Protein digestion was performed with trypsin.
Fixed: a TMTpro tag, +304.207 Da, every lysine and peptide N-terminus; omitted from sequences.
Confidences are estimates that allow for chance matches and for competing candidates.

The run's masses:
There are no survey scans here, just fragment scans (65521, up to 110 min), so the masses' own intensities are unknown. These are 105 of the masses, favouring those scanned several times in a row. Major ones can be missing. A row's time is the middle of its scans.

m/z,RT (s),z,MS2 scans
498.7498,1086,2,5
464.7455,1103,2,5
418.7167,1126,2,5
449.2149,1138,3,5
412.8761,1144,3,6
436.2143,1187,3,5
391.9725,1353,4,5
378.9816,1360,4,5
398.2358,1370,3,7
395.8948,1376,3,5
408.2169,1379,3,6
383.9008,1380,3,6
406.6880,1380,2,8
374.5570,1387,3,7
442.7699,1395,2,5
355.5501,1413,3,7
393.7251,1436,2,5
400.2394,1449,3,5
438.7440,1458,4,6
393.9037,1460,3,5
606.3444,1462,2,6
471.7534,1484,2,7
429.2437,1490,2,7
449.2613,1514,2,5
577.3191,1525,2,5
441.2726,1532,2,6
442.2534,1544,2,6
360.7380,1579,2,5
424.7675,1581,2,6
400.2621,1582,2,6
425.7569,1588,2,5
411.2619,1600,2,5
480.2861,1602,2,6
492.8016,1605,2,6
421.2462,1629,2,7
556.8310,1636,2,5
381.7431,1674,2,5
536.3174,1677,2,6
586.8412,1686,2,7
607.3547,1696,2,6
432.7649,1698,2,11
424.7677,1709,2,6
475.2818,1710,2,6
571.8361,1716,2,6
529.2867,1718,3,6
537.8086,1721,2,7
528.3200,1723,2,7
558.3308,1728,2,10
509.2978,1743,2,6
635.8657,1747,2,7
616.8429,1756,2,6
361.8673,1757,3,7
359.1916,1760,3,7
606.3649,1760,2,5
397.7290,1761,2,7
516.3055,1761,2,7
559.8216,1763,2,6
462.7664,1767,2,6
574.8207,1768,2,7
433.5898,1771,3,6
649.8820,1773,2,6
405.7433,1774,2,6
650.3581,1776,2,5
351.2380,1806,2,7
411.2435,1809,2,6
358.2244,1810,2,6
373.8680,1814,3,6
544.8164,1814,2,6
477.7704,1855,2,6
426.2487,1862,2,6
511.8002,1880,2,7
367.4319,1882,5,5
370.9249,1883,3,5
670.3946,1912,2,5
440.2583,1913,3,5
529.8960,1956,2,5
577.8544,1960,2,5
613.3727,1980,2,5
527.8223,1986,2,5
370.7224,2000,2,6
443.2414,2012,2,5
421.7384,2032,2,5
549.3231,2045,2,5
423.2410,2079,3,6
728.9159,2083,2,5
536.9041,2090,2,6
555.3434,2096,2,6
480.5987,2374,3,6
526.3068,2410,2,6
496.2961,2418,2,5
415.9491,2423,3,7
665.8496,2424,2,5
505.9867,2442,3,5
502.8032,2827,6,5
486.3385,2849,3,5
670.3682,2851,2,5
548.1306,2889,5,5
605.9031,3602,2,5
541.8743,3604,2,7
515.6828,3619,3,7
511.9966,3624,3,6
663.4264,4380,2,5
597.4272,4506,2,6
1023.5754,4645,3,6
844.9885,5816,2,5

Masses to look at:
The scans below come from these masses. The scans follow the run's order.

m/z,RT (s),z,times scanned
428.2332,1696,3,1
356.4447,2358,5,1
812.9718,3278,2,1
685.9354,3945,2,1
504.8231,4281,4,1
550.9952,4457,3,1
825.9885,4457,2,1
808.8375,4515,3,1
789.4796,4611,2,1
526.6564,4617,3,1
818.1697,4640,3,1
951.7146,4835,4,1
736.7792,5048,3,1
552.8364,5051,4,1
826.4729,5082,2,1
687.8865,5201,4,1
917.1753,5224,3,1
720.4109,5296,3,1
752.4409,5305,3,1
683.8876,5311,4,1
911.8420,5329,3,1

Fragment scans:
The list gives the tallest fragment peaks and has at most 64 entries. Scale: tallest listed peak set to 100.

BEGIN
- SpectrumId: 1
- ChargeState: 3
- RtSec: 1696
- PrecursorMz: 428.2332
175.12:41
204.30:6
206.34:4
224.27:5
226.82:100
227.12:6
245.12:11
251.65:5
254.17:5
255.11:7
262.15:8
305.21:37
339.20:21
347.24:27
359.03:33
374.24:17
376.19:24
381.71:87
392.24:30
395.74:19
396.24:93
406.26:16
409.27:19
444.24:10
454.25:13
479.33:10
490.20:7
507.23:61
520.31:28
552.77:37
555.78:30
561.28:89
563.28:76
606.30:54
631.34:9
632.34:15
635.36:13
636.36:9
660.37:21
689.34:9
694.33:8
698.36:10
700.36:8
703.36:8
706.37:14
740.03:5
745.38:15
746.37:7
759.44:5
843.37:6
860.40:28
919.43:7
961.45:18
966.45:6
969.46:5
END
Interpretation: TDRVMNSR
Est. probability: 0.99
Peak labels:
- 175.12: y1 +R
- 262.15: y2 +S
- 376.19: y3 +N
- 507.23: y4 +M
- 606.30: y5 +V
- 381.71: y6++ +R
- 406.26: b1 +T
- 339.20: b3++ +DR
- 454.25: b5++ +VM
- 245.12: y2-NH3
- 490.20: y4-NH3
- 745.38: y6-NH3
- 860.40: y7-NH3
- 660.37: b3-NH3
- 759.44: b4-NH3
- 305.21: intact tag

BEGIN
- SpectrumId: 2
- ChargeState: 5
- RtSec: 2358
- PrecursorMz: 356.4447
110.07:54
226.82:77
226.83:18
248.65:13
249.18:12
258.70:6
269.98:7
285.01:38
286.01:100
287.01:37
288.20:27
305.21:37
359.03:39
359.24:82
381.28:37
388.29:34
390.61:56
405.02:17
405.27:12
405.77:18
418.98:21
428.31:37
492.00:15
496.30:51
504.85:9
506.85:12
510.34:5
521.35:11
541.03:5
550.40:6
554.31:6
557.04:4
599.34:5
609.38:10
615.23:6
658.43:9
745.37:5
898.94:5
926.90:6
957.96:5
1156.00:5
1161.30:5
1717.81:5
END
Interpretation: KKLHALR
Est. probability: 0.90
Peak labels:
- 288.20: y2 +LR
- 359.24: y3 +A
- 496.30: y4 +H
- 248.65: y4++
- 609.38: y5 +L
- 521.35: y6++ +K
- 390.61: b2+++ +KK
- 428.31: b3+++ +L
- 110.07: imm(H)
- 305.21: intact tag

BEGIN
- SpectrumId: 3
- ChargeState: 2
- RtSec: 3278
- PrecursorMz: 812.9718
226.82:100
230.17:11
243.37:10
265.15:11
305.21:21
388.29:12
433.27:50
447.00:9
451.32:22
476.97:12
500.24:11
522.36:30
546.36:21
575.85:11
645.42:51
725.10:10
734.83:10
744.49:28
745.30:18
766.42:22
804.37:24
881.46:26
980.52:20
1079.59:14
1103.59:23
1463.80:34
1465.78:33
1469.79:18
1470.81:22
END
Interpretation: QIVVDEDAK
Est. probability: 0.99
Peak labels:
- 451.32: y1 +K
- 522.36: y2 +A
- 766.42: y4 +ED
- 881.46: y5 +D
- 980.52: y6 +V
- 1079.59: y7 +V
- 433.27: b1 +Q
- 546.36: b2 +I
- 645.42: b3 +V
- 744.49: b4 +V
- 1103.59: b7 +DED
- 305.21: intact tag

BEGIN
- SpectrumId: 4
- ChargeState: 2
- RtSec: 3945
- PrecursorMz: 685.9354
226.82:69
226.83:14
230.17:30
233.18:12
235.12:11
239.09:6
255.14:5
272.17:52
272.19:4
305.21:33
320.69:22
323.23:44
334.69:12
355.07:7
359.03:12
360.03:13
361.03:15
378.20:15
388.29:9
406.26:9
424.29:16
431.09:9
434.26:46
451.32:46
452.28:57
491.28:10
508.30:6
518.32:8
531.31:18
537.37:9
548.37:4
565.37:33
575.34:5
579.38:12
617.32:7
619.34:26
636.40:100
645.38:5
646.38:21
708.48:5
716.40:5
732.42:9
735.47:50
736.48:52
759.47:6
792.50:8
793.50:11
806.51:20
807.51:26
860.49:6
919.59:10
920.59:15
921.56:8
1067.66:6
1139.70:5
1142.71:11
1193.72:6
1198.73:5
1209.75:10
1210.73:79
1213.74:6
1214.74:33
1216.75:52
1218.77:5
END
Interpretation: FIAVGQK
Est. probability: 0.99
Peak labels:
- 451.32: y1 +K
- 579.38: y2 +Q
- 806.51: y5 +AVG
- 919.59: y6 +I
- 452.28: b1 +F
- 565.37: b2 +I
- 636.40: b3 +A
- 735.47: b4 +V
- 792.50: b5 +G
- 424.29: a1
- 537.37: a2
- 305.21: intact tag

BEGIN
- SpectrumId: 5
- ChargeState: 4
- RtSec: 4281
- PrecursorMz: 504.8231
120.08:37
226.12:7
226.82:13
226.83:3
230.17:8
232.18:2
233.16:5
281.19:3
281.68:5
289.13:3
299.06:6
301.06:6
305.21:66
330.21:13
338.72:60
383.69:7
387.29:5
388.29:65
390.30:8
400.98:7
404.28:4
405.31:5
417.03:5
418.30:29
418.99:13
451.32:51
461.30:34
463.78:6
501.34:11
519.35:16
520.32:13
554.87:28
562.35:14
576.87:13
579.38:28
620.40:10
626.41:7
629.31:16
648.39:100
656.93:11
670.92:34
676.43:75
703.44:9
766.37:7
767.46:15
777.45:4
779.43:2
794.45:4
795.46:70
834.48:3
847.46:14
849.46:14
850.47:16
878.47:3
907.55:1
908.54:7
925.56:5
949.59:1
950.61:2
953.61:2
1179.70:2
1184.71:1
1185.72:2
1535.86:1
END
Interpretation: ITEFIKPQK
Est. probability: 0.99
Peak labels:
- 451.32: y1 +K
- 579.38: y2 +Q
- 676.43: y3 +P
- 338.72: y3++
- 554.87: y4++ +K
- 418.30: b1 +I
- 519.35: b2 +T
- 648.39: b3 +E
- 795.46: b4 +F
- 908.54: b5 +I
- 670.92: b6++ +K
- 562.35: y2-NH3
- 281.68: y2-NH3++
- 330.21: y3-NH3++
- 501.34: b2-H2O
- 777.45: b4-H2O
- 390.30: a1
- 620.40: a3
- 767.46: a4
- 226.12: int PQ
- 120.08: imm(F)
- 305.21: intact tag

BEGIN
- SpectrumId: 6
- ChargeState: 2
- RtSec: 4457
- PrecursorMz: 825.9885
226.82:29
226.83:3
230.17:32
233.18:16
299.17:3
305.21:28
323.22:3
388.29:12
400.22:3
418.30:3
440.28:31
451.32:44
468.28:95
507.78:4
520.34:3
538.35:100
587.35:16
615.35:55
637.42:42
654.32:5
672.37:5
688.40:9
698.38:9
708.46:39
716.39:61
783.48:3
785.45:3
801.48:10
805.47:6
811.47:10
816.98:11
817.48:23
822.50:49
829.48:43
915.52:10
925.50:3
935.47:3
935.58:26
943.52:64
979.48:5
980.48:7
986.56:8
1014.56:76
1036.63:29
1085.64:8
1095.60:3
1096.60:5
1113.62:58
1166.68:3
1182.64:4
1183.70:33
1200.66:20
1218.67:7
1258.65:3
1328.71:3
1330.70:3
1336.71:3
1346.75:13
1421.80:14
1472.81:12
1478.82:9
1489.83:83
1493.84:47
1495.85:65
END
Interpretation: YFTLNAVSK
Est. probability: 0.99
Peak labels:
- 451.32: y1 +K
- 538.35: y2 +S
- 637.42: y3 +V
- 708.46: y4 +A
- 822.50: y5 +N
- 935.58: y6 +L
- 1036.63: y7 +T
- 1183.70: y8 +F
- 468.28: b1 +Y
- 615.35: b2 +F
- 716.39: b3 +T
- 829.48: b4 +L
- 943.52: b5 +N
- 1014.56: b6 +A
- 1113.62: b7 +V
- 1200.66: b8 +S
- 520.34: y2-H2O
- 805.47: y5-NH3
- 1166.68: y8-NH3
- 698.38: b3-H2O
- 811.47: b4-H2O
- 1095.60: b7-H2O
- 1096.60: b7-NH3
- 440.28: a1
- 587.35: a2
- 688.40: a3
- 801.48: a4
- 915.52: a5
- 986.56: a6
- 1085.64: a7
- 816.98: precursor-H2O++
- 817.48: precursor-NH3++
- 299.17: int LNA
- 400.22: int TLNA
- 305.21: intact tag

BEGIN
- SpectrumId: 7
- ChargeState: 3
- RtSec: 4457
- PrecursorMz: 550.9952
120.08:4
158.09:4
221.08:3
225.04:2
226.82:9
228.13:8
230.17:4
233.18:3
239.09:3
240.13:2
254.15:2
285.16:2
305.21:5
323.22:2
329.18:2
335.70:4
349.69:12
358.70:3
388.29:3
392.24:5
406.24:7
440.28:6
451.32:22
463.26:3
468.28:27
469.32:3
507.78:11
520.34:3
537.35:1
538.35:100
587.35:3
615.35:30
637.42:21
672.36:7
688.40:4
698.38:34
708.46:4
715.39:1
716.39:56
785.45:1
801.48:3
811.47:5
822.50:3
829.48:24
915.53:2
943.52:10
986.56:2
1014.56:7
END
The same neutral mass as scan 6, at another charge and at about the same time. Shared peaks include scan 6's b4, b5, b6, y1, y2, y3, y4 and y5.
Interpretation: YFTLNAVSK
Est. probability: 0.99
Peak labels:
- 451.32: y1 +K
- 538.35: y2 +S
- 637.42: y3 +V
- 708.46: y4 +A
- 822.50: y5 +N
- 468.28: b1 +Y
- 615.35: b2 +F
- 716.39: b3 +T
- 829.48: b4 +L
- 943.52: b5 +N
- 1014.56: b6 +A
- 520.34: y2-H2O
- 698.38: b3-H2O
- 811.47: b4-H2O
- 440.28: a1
- 587.35: a2
- 688.40: a3
- 801.48: a4
- 915.53: a5
- 986.56: a6
- 228.13: int LN
- 285.16: int NAV
- 329.18: int TLN
- 120.08: imm(F)
- 305.21: intact tag

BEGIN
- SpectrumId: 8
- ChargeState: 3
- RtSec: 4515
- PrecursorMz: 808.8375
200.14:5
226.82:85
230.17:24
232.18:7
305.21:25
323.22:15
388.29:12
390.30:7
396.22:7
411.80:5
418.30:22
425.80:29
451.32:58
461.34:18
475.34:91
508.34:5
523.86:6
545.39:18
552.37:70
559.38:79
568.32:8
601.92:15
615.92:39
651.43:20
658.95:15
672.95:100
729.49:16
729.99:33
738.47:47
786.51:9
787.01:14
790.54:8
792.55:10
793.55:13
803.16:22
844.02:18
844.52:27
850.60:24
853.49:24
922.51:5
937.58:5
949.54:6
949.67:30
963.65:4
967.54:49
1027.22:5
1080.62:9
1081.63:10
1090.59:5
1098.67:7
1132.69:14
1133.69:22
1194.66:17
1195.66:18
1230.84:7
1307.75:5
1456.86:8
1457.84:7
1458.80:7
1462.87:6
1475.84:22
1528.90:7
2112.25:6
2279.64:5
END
Interpretation: LKVPAININDSVTK
Est. probability: 0.99
Peak labels:
- 451.32: y1 +K
- 552.37: y2 +T
- 651.43: y3 +V
- 738.47: y4 +S
- 853.49: y5 +D
- 967.54: y6 +N
- 1080.62: y7 +I
- 1194.66: y8 +N
- 1307.75: y9 +I
- 1475.84: y11 +PA
- 418.30: b1 +L
- 850.60: b2 +K
- 425.80: b2++
- 949.67: b3 +V
- 475.34: b3++
- 523.86: b4++ +P
- 559.38: b5++ +A
- 1230.84: b6 +I
- 615.92: b6++
- 672.95: b7++ +N
- 729.49: b8++ +I
- 786.51: b9++ +N
- 844.02: b10++ +D
- 1457.84: y11-H2O
- 1458.80: y11-NH3
- 390.30: a1
- 803.16: precursor-NH3+++
- 396.22: int PAIN
- 305.21: intact tag
- 787.01: b9++ isotope
- 844.52: b10++ isotope
- 1081.63: y7 isotope
- 1195.66: y8 isotope

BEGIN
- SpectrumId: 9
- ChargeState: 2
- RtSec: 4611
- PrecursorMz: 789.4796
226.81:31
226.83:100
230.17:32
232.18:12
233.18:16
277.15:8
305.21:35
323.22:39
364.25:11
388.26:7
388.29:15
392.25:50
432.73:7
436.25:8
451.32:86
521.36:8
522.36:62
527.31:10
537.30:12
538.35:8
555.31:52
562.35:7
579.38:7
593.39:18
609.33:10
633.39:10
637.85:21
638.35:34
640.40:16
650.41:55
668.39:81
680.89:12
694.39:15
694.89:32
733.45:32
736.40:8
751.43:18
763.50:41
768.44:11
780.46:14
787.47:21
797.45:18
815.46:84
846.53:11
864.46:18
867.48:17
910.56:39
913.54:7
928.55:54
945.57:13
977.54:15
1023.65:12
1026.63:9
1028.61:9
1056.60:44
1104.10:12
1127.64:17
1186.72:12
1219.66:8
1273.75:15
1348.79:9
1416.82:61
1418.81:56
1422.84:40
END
Interpretation: SYLFLQAK
Est. probability: 0.99
Peak labels:
- 451.32: y1 +K
- 522.36: y2 +A
- 650.41: y3 +Q
- 763.50: y4 +L
- 910.56: y5 +F
- 1023.65: y6 +L
- 1186.72: y7 +Y
- 392.25: b1 +S
- 555.31: b2 +Y
- 668.39: b3 +L
- 815.46: b4 +F
- 928.55: b5 +L
- 1056.60: b6 +Q
- 1127.64: b7 +A
- 633.39: y3-NH3
- 537.30: b2-H2O
- 797.45: b4-H2O
- 364.25: a1
- 527.31: a2
- 640.40: a3
- 787.47: a4
- 1028.61: a6
- 277.15: int YL
- 305.21: intact tag

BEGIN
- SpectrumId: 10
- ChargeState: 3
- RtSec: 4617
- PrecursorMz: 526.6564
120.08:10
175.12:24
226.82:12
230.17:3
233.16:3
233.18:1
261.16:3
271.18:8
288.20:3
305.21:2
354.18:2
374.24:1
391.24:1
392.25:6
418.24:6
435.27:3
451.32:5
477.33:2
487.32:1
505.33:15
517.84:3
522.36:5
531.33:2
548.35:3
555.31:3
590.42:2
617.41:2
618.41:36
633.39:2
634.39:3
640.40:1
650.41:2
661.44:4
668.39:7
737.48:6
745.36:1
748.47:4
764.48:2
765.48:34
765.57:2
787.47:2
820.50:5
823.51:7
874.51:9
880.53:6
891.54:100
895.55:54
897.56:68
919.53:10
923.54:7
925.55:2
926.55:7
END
Same neutral mass as scan 9, in a different charge state and at about the same time. Shared peaks include that scan's b1, b2, b3, y1, y2 and y3.
Interpretation: SYLFLQAK
Est. probability: 0.90
Peak labels:
- 451.32: y1 +K
- 522.36: y2 +A
- 650.41: y3 +Q
- 392.25: b1 +S
- 555.31: b2 +Y
- 668.39: b3 +L
- 505.33: y2-NH3
- 633.39: y3-NH3
- 640.40: a3
- 120.08: imm(F)
- 305.21: intact tag

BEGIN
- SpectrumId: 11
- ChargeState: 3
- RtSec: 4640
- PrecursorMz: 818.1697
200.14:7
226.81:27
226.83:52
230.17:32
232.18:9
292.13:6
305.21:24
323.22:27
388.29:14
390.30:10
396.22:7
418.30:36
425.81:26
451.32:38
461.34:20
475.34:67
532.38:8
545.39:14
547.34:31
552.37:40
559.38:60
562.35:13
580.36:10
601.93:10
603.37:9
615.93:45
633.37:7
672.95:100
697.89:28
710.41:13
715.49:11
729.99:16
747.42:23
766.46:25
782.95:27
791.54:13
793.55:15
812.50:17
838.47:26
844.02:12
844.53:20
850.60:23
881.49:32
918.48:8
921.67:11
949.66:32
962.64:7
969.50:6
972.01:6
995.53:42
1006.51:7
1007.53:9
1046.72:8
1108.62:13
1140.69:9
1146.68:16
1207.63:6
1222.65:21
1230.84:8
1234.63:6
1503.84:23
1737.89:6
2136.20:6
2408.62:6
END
Against scan 8, the neutral mass is about 28.00 Da heavier. Shared peaks include scan 8's b3++, b5++, b6, b6++, b7++, b10++, y1 and y2. Shifted by that mass: scan 8's y4 to 766.46, y5 to 881.49, y6 to 995.53, y7 to 1108.62, y8 to 1222.65.
Interpretation: LKVPAININDS(+27.99)VTK
Est. probability: 0.75
Lower-ranked matches: LKVPAININDSVT(+27.99)K - 0.15
Peak labels for the leading candidate:
- 451.32: y1 +K
- 552.37: y2 +T
- 766.46: y4 +S(+27.99)V
- 881.49: y5 +D
- 995.53: y6 +N
- 1108.62: y7 +I
- 1222.65: y8 +N
- 1503.84: y11 +PAI
- 418.30: b1 +L
- 850.60: b2 +K
- 425.81: b2++
- 949.66: b3 +V
- 475.34: b3++
- 1046.72: b4 +P
- 559.38: b5++ +A
- 1230.84: b6 +I
- 615.93: b6++
- 672.95: b7++ +N
- 844.02: b10++ +IND
- 390.30: a1
- 921.67: a3
- 812.50: precursor-NH3+++
- 396.22: int PAIN
- 305.21: intact tag
- 844.53: b10++ isotope

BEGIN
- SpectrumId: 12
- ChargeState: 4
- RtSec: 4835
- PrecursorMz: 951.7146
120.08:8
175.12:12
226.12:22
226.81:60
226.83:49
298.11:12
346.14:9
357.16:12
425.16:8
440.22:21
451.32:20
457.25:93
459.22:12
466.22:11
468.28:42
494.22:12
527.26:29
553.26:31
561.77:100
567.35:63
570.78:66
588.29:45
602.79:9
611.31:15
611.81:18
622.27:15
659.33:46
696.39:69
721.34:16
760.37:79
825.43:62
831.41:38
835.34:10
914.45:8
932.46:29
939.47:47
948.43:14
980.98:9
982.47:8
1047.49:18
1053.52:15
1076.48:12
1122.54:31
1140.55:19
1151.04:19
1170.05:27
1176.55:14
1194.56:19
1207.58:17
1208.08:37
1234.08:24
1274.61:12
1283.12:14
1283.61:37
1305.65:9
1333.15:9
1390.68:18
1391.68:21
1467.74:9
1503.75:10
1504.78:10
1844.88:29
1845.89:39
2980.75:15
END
Interpretation: YVEENNSVVGAPQMHPEDLPVFDTATAMPGQR
Est. probability: 0.99
Peak labels:
- 175.12: y1 +R
- 457.25: y4 +PGQ
- 588.29: y5 +M
- 659.33: y6 +A
- 760.37: y7 +T
- 831.41: y8 +A
- 932.46: y9 +T
- 1047.49: y10 +D
- 1194.56: y11 +F
- 1390.68: y13 +PV
- 1503.75: y14 +L
- 1844.88: y17 +PED
- 1283.12: y24++
- 468.28: b1 +Y
- 567.35: b2 +V
- 696.39: b3 +E
- 825.43: b4 +E
- 939.47: b5 +N
- 1053.52: b6 +N
- 1140.55: b7 +S
- 1151.04: b18++
- 1207.58: b19++ +L
- 1305.65: b21++ +PV
- 440.22: y4-NH3
- 914.45: y9-H2O
- 1176.55: y11-H2O
- 982.47: y18-H2O++
- 1122.54: b7-H2O
- 226.12: int PQ
- 357.16: int PQM
- 459.22: int PVFD
- 494.22: int PQMH
- 120.08: imm(F)
- 1208.08: b19++ isotope
- 1283.61: y24++ isotope
- 1391.68: y13 isotope
- 1845.89: y17 isotope

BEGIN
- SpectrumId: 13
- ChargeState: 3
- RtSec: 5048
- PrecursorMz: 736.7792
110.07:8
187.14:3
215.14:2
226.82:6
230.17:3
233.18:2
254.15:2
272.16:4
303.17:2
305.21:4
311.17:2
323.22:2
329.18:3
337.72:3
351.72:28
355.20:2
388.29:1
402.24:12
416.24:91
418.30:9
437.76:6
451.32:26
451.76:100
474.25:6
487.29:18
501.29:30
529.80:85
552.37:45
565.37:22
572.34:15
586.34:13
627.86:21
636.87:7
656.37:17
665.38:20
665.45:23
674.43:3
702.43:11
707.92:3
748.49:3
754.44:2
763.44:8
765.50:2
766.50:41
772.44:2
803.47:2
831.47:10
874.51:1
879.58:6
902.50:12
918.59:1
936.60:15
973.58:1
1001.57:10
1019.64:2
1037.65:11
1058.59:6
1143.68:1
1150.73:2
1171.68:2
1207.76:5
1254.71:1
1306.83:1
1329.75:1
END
Interpretation: LFHEAVGLTGITLTK
Est. probability: 0.99
Peak labels:
- 451.32: y1 +K
- 552.37: y2 +T
- 665.45: y3 +L
- 766.50: y4 +T
- 879.58: y5 +I
- 936.60: y6 +G
- 1037.65: y7 +T
- 1150.73: y8 +L
- 1207.76: y9 +G
- 1306.83: y10 +V
- 418.30: b1 +L
- 565.37: b2 +F
- 702.43: b3 +H
- 351.72: b3++
- 831.47: b4 +E
- 416.24: b4++
- 902.50: b5 +A
- 451.76: b5++
- 1001.57: b6 +V
- 501.29: b6++
- 1058.59: b7 +G
- 529.80: b7++
- 1171.68: b8 +L
- 586.34: b8++
- 636.87: b9++ +T
- 1329.75: b10 +G
- 665.38: b10++
- 772.44: b12++ +IT
- 748.49: y4-H2O
- 918.59: y6-H2O
- 1019.64: y7-H2O
- 1254.71: b9-H2O
- 627.86: b9-H2O++
- 656.37: b10-H2O++
- 763.44: b12-H2O++
- 674.43: a3
- 803.47: a4
- 874.51: a5
- 973.58: a6
- 1143.68: a8
- 187.14: int LT-CO
- 215.14: int LT
- 254.15: int GLT-H2O
- 272.16: int GLT
- 329.18: int GLTG
- 110.07: imm(H)
- 305.21: intact tag

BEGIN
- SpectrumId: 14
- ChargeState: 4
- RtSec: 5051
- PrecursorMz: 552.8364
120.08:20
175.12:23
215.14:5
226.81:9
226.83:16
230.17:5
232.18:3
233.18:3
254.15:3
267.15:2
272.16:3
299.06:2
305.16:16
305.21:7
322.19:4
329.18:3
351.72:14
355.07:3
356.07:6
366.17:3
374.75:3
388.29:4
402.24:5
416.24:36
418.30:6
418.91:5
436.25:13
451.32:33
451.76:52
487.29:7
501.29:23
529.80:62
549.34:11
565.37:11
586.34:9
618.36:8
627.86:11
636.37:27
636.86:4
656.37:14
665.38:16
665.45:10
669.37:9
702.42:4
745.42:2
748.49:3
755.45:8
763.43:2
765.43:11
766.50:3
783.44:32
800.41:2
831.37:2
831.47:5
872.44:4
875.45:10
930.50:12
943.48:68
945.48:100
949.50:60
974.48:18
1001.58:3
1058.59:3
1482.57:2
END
Same neutral mass as scan 13, at another charge and at about the same time. Shared peaks include scan 13's b7, b7++, b8++, b9++, b10++, y1, y3 and y4.
Interpretation: LFHEAVGLTGITLTK
Est. probability: 0.99
Peak labels:
- 451.32: y1 +K
- 665.45: y3 +LT
- 766.50: y4 +T
- 418.30: b1 +L
- 565.37: b2 +F
- 702.42: b3 +H
- 351.72: b3++
- 831.47: b4 +E
- 416.24: b4++
- 451.76: b5++ +A
- 1001.58: b6 +V
- 501.29: b6++
- 1058.59: b7 +G
- 529.80: b7++
- 586.34: b8++ +L
- 636.86: b9++ +T
- 665.38: b10++ +G
- 748.49: y4-H2O
- 374.75: y4-H2O++
- 627.86: b9-H2O++
- 656.37: b10-H2O++
- 763.43: b12-H2O++
- 254.15: int GLT-H2O
- 272.16: int GLT
- 329.18: int GLTG
- 120.08: imm(F)
- 305.21: intact tag

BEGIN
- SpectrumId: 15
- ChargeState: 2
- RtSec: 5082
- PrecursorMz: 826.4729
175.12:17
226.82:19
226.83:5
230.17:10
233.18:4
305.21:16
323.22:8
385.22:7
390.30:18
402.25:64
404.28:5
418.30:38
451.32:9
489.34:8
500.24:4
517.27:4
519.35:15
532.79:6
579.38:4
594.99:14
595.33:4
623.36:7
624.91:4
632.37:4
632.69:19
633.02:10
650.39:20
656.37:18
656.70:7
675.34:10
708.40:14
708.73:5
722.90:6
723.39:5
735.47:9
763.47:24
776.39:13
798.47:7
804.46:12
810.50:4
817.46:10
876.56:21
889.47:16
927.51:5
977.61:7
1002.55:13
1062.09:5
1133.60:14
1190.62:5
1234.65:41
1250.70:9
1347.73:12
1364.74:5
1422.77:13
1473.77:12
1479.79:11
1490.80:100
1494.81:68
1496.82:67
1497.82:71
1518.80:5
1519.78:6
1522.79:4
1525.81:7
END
Interpretation: LTMLLTGTDNIR
Est. probability: 0.99
Peak labels:
- 175.12: y1 +R
- 402.25: y3 +NI
- 517.27: y4 +D
- 675.34: y6 +GT
- 776.39: y7 +T
- 889.47: y8 +L
- 1002.55: y9 +L
- 1133.60: y10 +M
- 1234.65: y11 +T
- 418.30: b1 +L
- 519.35: b2 +T
- 650.39: b3 +M
- 763.47: b4 +L
- 876.56: b5 +L
- 977.61: b6 +T
- 1250.70: b9 +GTD
- 1364.74: b10 +N
- 385.22: y3-NH3
- 500.24: y4-NH3
- 390.30: a1
- 735.47: a4
- 817.46: precursor-H2O++
- 305.21: intact tag

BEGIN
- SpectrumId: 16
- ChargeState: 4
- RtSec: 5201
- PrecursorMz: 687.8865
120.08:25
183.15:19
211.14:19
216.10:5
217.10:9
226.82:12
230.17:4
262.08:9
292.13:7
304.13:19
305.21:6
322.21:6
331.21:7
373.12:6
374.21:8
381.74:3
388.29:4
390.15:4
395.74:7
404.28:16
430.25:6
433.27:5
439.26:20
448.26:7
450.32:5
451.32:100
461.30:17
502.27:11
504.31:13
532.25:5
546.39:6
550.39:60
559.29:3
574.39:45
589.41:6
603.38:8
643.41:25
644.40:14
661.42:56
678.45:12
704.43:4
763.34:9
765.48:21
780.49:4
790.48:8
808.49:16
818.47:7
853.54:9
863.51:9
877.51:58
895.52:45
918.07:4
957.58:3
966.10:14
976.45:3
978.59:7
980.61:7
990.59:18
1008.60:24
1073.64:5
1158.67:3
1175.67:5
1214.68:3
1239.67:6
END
Interpretation: VGLSFSLPIYQGGM(+15.99)VNSQVK
Est. probability: 0.99
Peak labels:
- 451.32: y1 +K
- 550.39: y2 +V
- 678.45: y3 +Q
- 765.48: y4 +S
- 978.59: y6 +VN
- 1239.67: y9 +GGM(+15.99)
- 404.28: b1 +V
- 461.30: b2 +G
- 574.39: b3 +L
- 661.42: b4 +S
- 808.49: b5 +F
- 895.52: b6 +S
- 1008.60: b7 +L
- 331.21: y3-NH3++
- 1175.67: y9-CH4SO
- 643.41: b4-H2O
- 790.48: b5-H2O
- 877.51: b6-H2O
- 990.59: b7-H2O
- 546.39: a3
- 780.49: a5
- 980.61: a7
- 183.15: int LP-CO
- 211.14: int LP
- 216.10: int SQ
- 262.08: int GGM(+15.99)
- 292.13: int YQ
- 374.21: int PIY
- 390.15: int QGGM(+15.99)
- 502.27: int PIYQ
- 559.29: int PIYQG
- 120.08: imm(F)
- 305.21: intact tag

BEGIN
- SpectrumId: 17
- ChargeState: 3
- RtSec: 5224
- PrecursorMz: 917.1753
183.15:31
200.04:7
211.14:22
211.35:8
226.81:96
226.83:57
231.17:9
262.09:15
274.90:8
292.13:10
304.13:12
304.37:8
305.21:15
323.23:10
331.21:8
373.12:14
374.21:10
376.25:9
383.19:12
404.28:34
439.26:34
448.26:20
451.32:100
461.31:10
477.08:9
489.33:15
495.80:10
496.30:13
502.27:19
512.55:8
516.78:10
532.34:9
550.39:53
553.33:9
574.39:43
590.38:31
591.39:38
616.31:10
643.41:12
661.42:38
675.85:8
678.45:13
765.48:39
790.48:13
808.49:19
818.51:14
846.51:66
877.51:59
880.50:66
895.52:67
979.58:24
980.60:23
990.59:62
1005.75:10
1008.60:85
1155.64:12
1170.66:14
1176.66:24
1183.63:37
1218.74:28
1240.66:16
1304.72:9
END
Against scan 16, this peptide measures about 0.99 Da heavier. Recurring here: that scan's b4, b5, b6, b7, y1, y2, y3 and y4. Shifted by that mass: scan 16's y6 to 979.58, y9 to 1240.66.
Interpretation: VGLSFSLPIYQGGM(+15.99)VN(+0.98)SQVK
Est. probability: 0.99
Peak labels:
- 451.32: y1 +K
- 550.39: y2 +V
- 678.45: y3 +Q
- 765.48: y4 +S
- 880.50: y5 +N(+0.98)
- 979.58: y6 +V
- 1183.63: y8 +GM(+15.99)
- 1240.66: y9 +G
- 404.28: b1 +V
- 461.31: b2 +G
- 574.39: b3 +L
- 661.42: b4 +S
- 808.49: b5 +F
- 895.52: b6 +S
- 1008.60: b7 +L
- 1218.74: b9 +PI
- 331.21: y3-NH3++
- 1304.72: y10-CH4SO
- 675.85: y10-H2O++
- 643.41: b4-H2O
- 790.48: b5-H2O
- 877.51: b6-H2O
- 990.59: b7-H2O
- 183.15: int LP-CO
- 211.14: int LP
- 262.09: int GGM(+15.99)
- 292.13: int YQ
- 304.13: int GM(+15.99)V
- 374.21: int PIY
- 502.27: int PIYQ
- 616.31: int PIYQGG
- 305.21: intact tag

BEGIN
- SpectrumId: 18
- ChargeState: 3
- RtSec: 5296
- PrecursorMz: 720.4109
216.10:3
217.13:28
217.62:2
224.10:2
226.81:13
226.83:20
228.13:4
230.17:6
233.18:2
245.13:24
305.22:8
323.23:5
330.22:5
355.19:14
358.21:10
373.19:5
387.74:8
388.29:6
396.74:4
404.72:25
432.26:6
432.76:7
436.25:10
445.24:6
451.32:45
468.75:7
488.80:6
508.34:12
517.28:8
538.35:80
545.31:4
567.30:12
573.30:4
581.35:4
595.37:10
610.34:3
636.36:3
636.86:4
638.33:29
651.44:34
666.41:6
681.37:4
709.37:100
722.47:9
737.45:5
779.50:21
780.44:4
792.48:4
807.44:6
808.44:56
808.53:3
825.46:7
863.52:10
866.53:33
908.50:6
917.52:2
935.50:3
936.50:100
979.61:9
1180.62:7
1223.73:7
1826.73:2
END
Interpretation: MMAAVQPFISGAISK
Est. probability: 0.99
Peak labels:
- 451.32: y1 +K
- 538.35: y2 +S
- 651.44: y3 +I
- 722.47: y4 +A
- 779.50: y5 +G
- 866.53: y6 +S
- 979.61: y7 +I
- 1223.73: y9 +PF
- 436.25: b1 +M
- 567.30: b2 +M
- 638.33: b3 +A
- 709.37: b4 +A
- 808.44: b5 +V
- 936.50: b6 +Q
- 1180.62: b8 +PF
- 610.34: a3
- 681.37: a4
- 780.44: a5
- 908.50: a6
- 216.10: int SGA
- 217.13: int PF-CO
- 228.13: int VQ
- 245.13: int PF
- 358.21: int PFI
- 373.19: int QPF
- 445.24: int PFIS
- 573.30: int PFISGA
- 305.22: intact tag

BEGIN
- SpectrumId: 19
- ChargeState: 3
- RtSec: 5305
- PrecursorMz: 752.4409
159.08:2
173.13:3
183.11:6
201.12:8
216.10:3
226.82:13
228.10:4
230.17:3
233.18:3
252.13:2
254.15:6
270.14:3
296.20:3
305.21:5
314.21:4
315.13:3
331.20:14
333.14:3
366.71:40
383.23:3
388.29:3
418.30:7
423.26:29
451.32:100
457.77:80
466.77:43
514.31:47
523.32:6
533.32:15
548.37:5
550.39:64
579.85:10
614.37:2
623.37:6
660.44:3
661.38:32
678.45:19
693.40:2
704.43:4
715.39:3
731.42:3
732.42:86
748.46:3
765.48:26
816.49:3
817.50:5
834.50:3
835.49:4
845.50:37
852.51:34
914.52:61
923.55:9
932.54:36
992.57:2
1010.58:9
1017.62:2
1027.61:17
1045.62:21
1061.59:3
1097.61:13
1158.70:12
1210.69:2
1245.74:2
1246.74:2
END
Interpretation: LDQAISLLSSASSQVK
Est. probability: 0.99
Peak labels:
- 451.32: y1 +K
- 550.39: y2 +V
- 678.45: y3 +Q
- 765.48: y4 +S
- 852.51: y5 +S
- 923.55: y6 +A
- 1010.58: y7 +S
- 1097.61: y8 +S
- 1210.69: y9 +L
- 418.30: b1 +L
- 533.32: b2 +D
- 661.38: b3 +Q
- 732.42: b4 +A
- 845.50: b5 +I
- 932.54: b6 +S
- 1045.62: b7 +L
- 1158.70: b8 +L
- 1245.74: b9 +S
- 748.46: y4-NH3
- 834.50: y5-H2O
- 835.49: y5-NH3
- 992.57: y7-H2O
- 715.39: b4-NH3
- 914.52: b6-H2O
- 1027.61: b7-H2O
- 704.43: a4
- 817.50: a5
- 1017.62: a7
- 159.08: int SA
- 173.13: int IS-CO
- 183.11: int IS-H2O
- 201.12: int IS
- 216.10: int SQ
- 296.20: int ISL-H2O
- 314.21: int ISL
- 315.13: int DQA
- 333.14: int SSAS
- 305.21: intact tag
- 1246.74: b9 isotope

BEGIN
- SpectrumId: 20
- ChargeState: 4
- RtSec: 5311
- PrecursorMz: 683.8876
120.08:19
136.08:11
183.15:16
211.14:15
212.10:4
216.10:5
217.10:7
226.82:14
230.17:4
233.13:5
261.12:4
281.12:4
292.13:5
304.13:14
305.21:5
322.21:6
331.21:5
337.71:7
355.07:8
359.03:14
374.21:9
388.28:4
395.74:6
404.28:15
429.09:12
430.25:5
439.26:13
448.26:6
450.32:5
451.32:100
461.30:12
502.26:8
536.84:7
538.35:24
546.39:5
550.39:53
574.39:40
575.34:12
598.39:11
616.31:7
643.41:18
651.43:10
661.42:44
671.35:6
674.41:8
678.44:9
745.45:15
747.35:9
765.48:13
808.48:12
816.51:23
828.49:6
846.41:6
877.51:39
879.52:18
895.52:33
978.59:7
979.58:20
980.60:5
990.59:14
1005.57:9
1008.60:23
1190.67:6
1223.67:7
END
Relative to scan 16, this peptide measures about 16.00 Da lighter. Shared peaks include that scan's b5, b6, b7, y1, y2, y3, y4 and y6. Shifted by that mass: that scan's y9 to 1223.67.
Interpretation: VGLSFSLPIYQGGMVNSQVK
Est. probability: 0.99
Peak labels:
- 451.32: y1 +K
- 550.39: y2 +V
- 678.44: y3 +Q
- 765.48: y4 +S
- 879.52: y5 +N
- 978.59: y6 +V
- 1223.67: y9 +GGM
- 404.28: b1 +V
- 461.30: b2 +G
- 574.39: b3 +L
- 661.42: b4 +S
- 808.48: b5 +F
- 895.52: b6 +S
- 1008.60: b7 +L
- 331.21: y3-NH3++
- 643.41: b4-H2O
- 877.51: b6-H2O
- 990.59: b7-H2O
- 546.39: a3
- 183.15: int LP-CO
- 211.14: int LP
- 216.10: int SQ
- 292.13: int YQ
- 374.21: int PIY
- 502.26: int PIYQ
- 616.31: int PIYQGG
- 120.08: imm(F)
- 136.08: imm(Y)
- 305.21: intact tag
Likely also present: GNVVATLSPYFFK, charge 3, m/z 684.40; its peaks: b3 575.34, y2 598.39, b4 674.41, b5 745.45, y5 1005.57

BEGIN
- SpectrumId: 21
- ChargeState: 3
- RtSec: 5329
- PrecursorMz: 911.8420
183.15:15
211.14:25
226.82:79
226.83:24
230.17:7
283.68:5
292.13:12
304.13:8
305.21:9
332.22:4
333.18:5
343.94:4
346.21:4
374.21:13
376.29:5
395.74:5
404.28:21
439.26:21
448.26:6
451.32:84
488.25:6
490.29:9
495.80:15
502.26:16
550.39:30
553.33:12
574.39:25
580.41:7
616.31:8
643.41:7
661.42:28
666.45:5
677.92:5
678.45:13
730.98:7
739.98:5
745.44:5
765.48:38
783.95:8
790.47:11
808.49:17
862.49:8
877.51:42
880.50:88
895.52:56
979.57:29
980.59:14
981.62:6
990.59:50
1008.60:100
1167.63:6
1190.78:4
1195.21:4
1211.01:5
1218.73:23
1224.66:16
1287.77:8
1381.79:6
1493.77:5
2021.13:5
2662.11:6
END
Relative to scan 20, this peptide measures about 0.98 Da heavier. The peaks in common include that scan's b4, b5, b6, b7, y1, y2, y3 and y4. Shifted by that mass: that scan's y5 to 880.50, y6 to 979.57, y9 to 1224.66.
Interpretation: VGLSFSLPIYQGGMVN(+0.98)SQVK
Est. probability: 0.99
Peak labels:
- 451.32: y1 +K
- 550.39: y2 +V
- 678.45: y3 +Q
- 765.48: y4 +S
- 880.50: y5 +N(+0.98)
- 979.57: y6 +V
- 490.29: y6++
- 1167.63: y8 +GM
- 1224.66: y9 +G
- 404.28: b1 +V
- 574.39: b3 +GL
- 661.42: b4 +S
- 808.49: b5 +F
- 895.52: b6 +S
- 1008.60: b7 +L
- 1218.73: b9 +PI
- 1381.79: b10 +Y
- 862.49: y5-H2O
- 643.41: b4-H2O
- 790.47: b5-H2O
- 877.51: b6-H2O
- 990.59: b7-H2O
- 376.29: a1
- 183.15: int LP-CO
- 211.14: int LP
- 292.13: int YQ
- 374.21: int PIY
- 502.26: int PIYQ
- 616.31: int PIYQGG
- 305.21: intact tag

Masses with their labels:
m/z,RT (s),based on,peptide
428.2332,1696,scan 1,TDRVMNSR
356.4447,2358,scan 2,KKLHALR
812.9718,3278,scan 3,QIVVDEDAK
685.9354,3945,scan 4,FIAVGQK
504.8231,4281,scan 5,ITEFIKPQK
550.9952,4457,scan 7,YFTLNAVSK
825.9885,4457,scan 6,YFTLNAVSK
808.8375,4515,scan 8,LKVPAININDSVTK
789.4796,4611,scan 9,SYLFLQAK
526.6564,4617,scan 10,SYLFLQAK
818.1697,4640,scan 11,LKVPAININDS(+27.99)VTK (site uncertain)
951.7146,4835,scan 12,YVEENNSVVGAPQMHPEDLPVFDTATAMPGQR
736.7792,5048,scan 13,LFHEAVGLTGITLTK
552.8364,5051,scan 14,LFHEAVGLTGITLTK
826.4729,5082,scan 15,LTMLLTGTDNIR
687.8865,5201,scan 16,VGLSFSLPIYQGGM(+15.99)VNSQVK
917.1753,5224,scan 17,VGLSFSLPIYQGGM(+15.99)VN(+0.98)SQVK
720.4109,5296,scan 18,MMAAVQPFISGAISK
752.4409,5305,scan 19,LDQAISLLSSASSQVK
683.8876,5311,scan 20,VGLSFSLPIYQGGMVNSQVK
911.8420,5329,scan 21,VGLSFSLPIYQGGMVN(+0.98)SQVK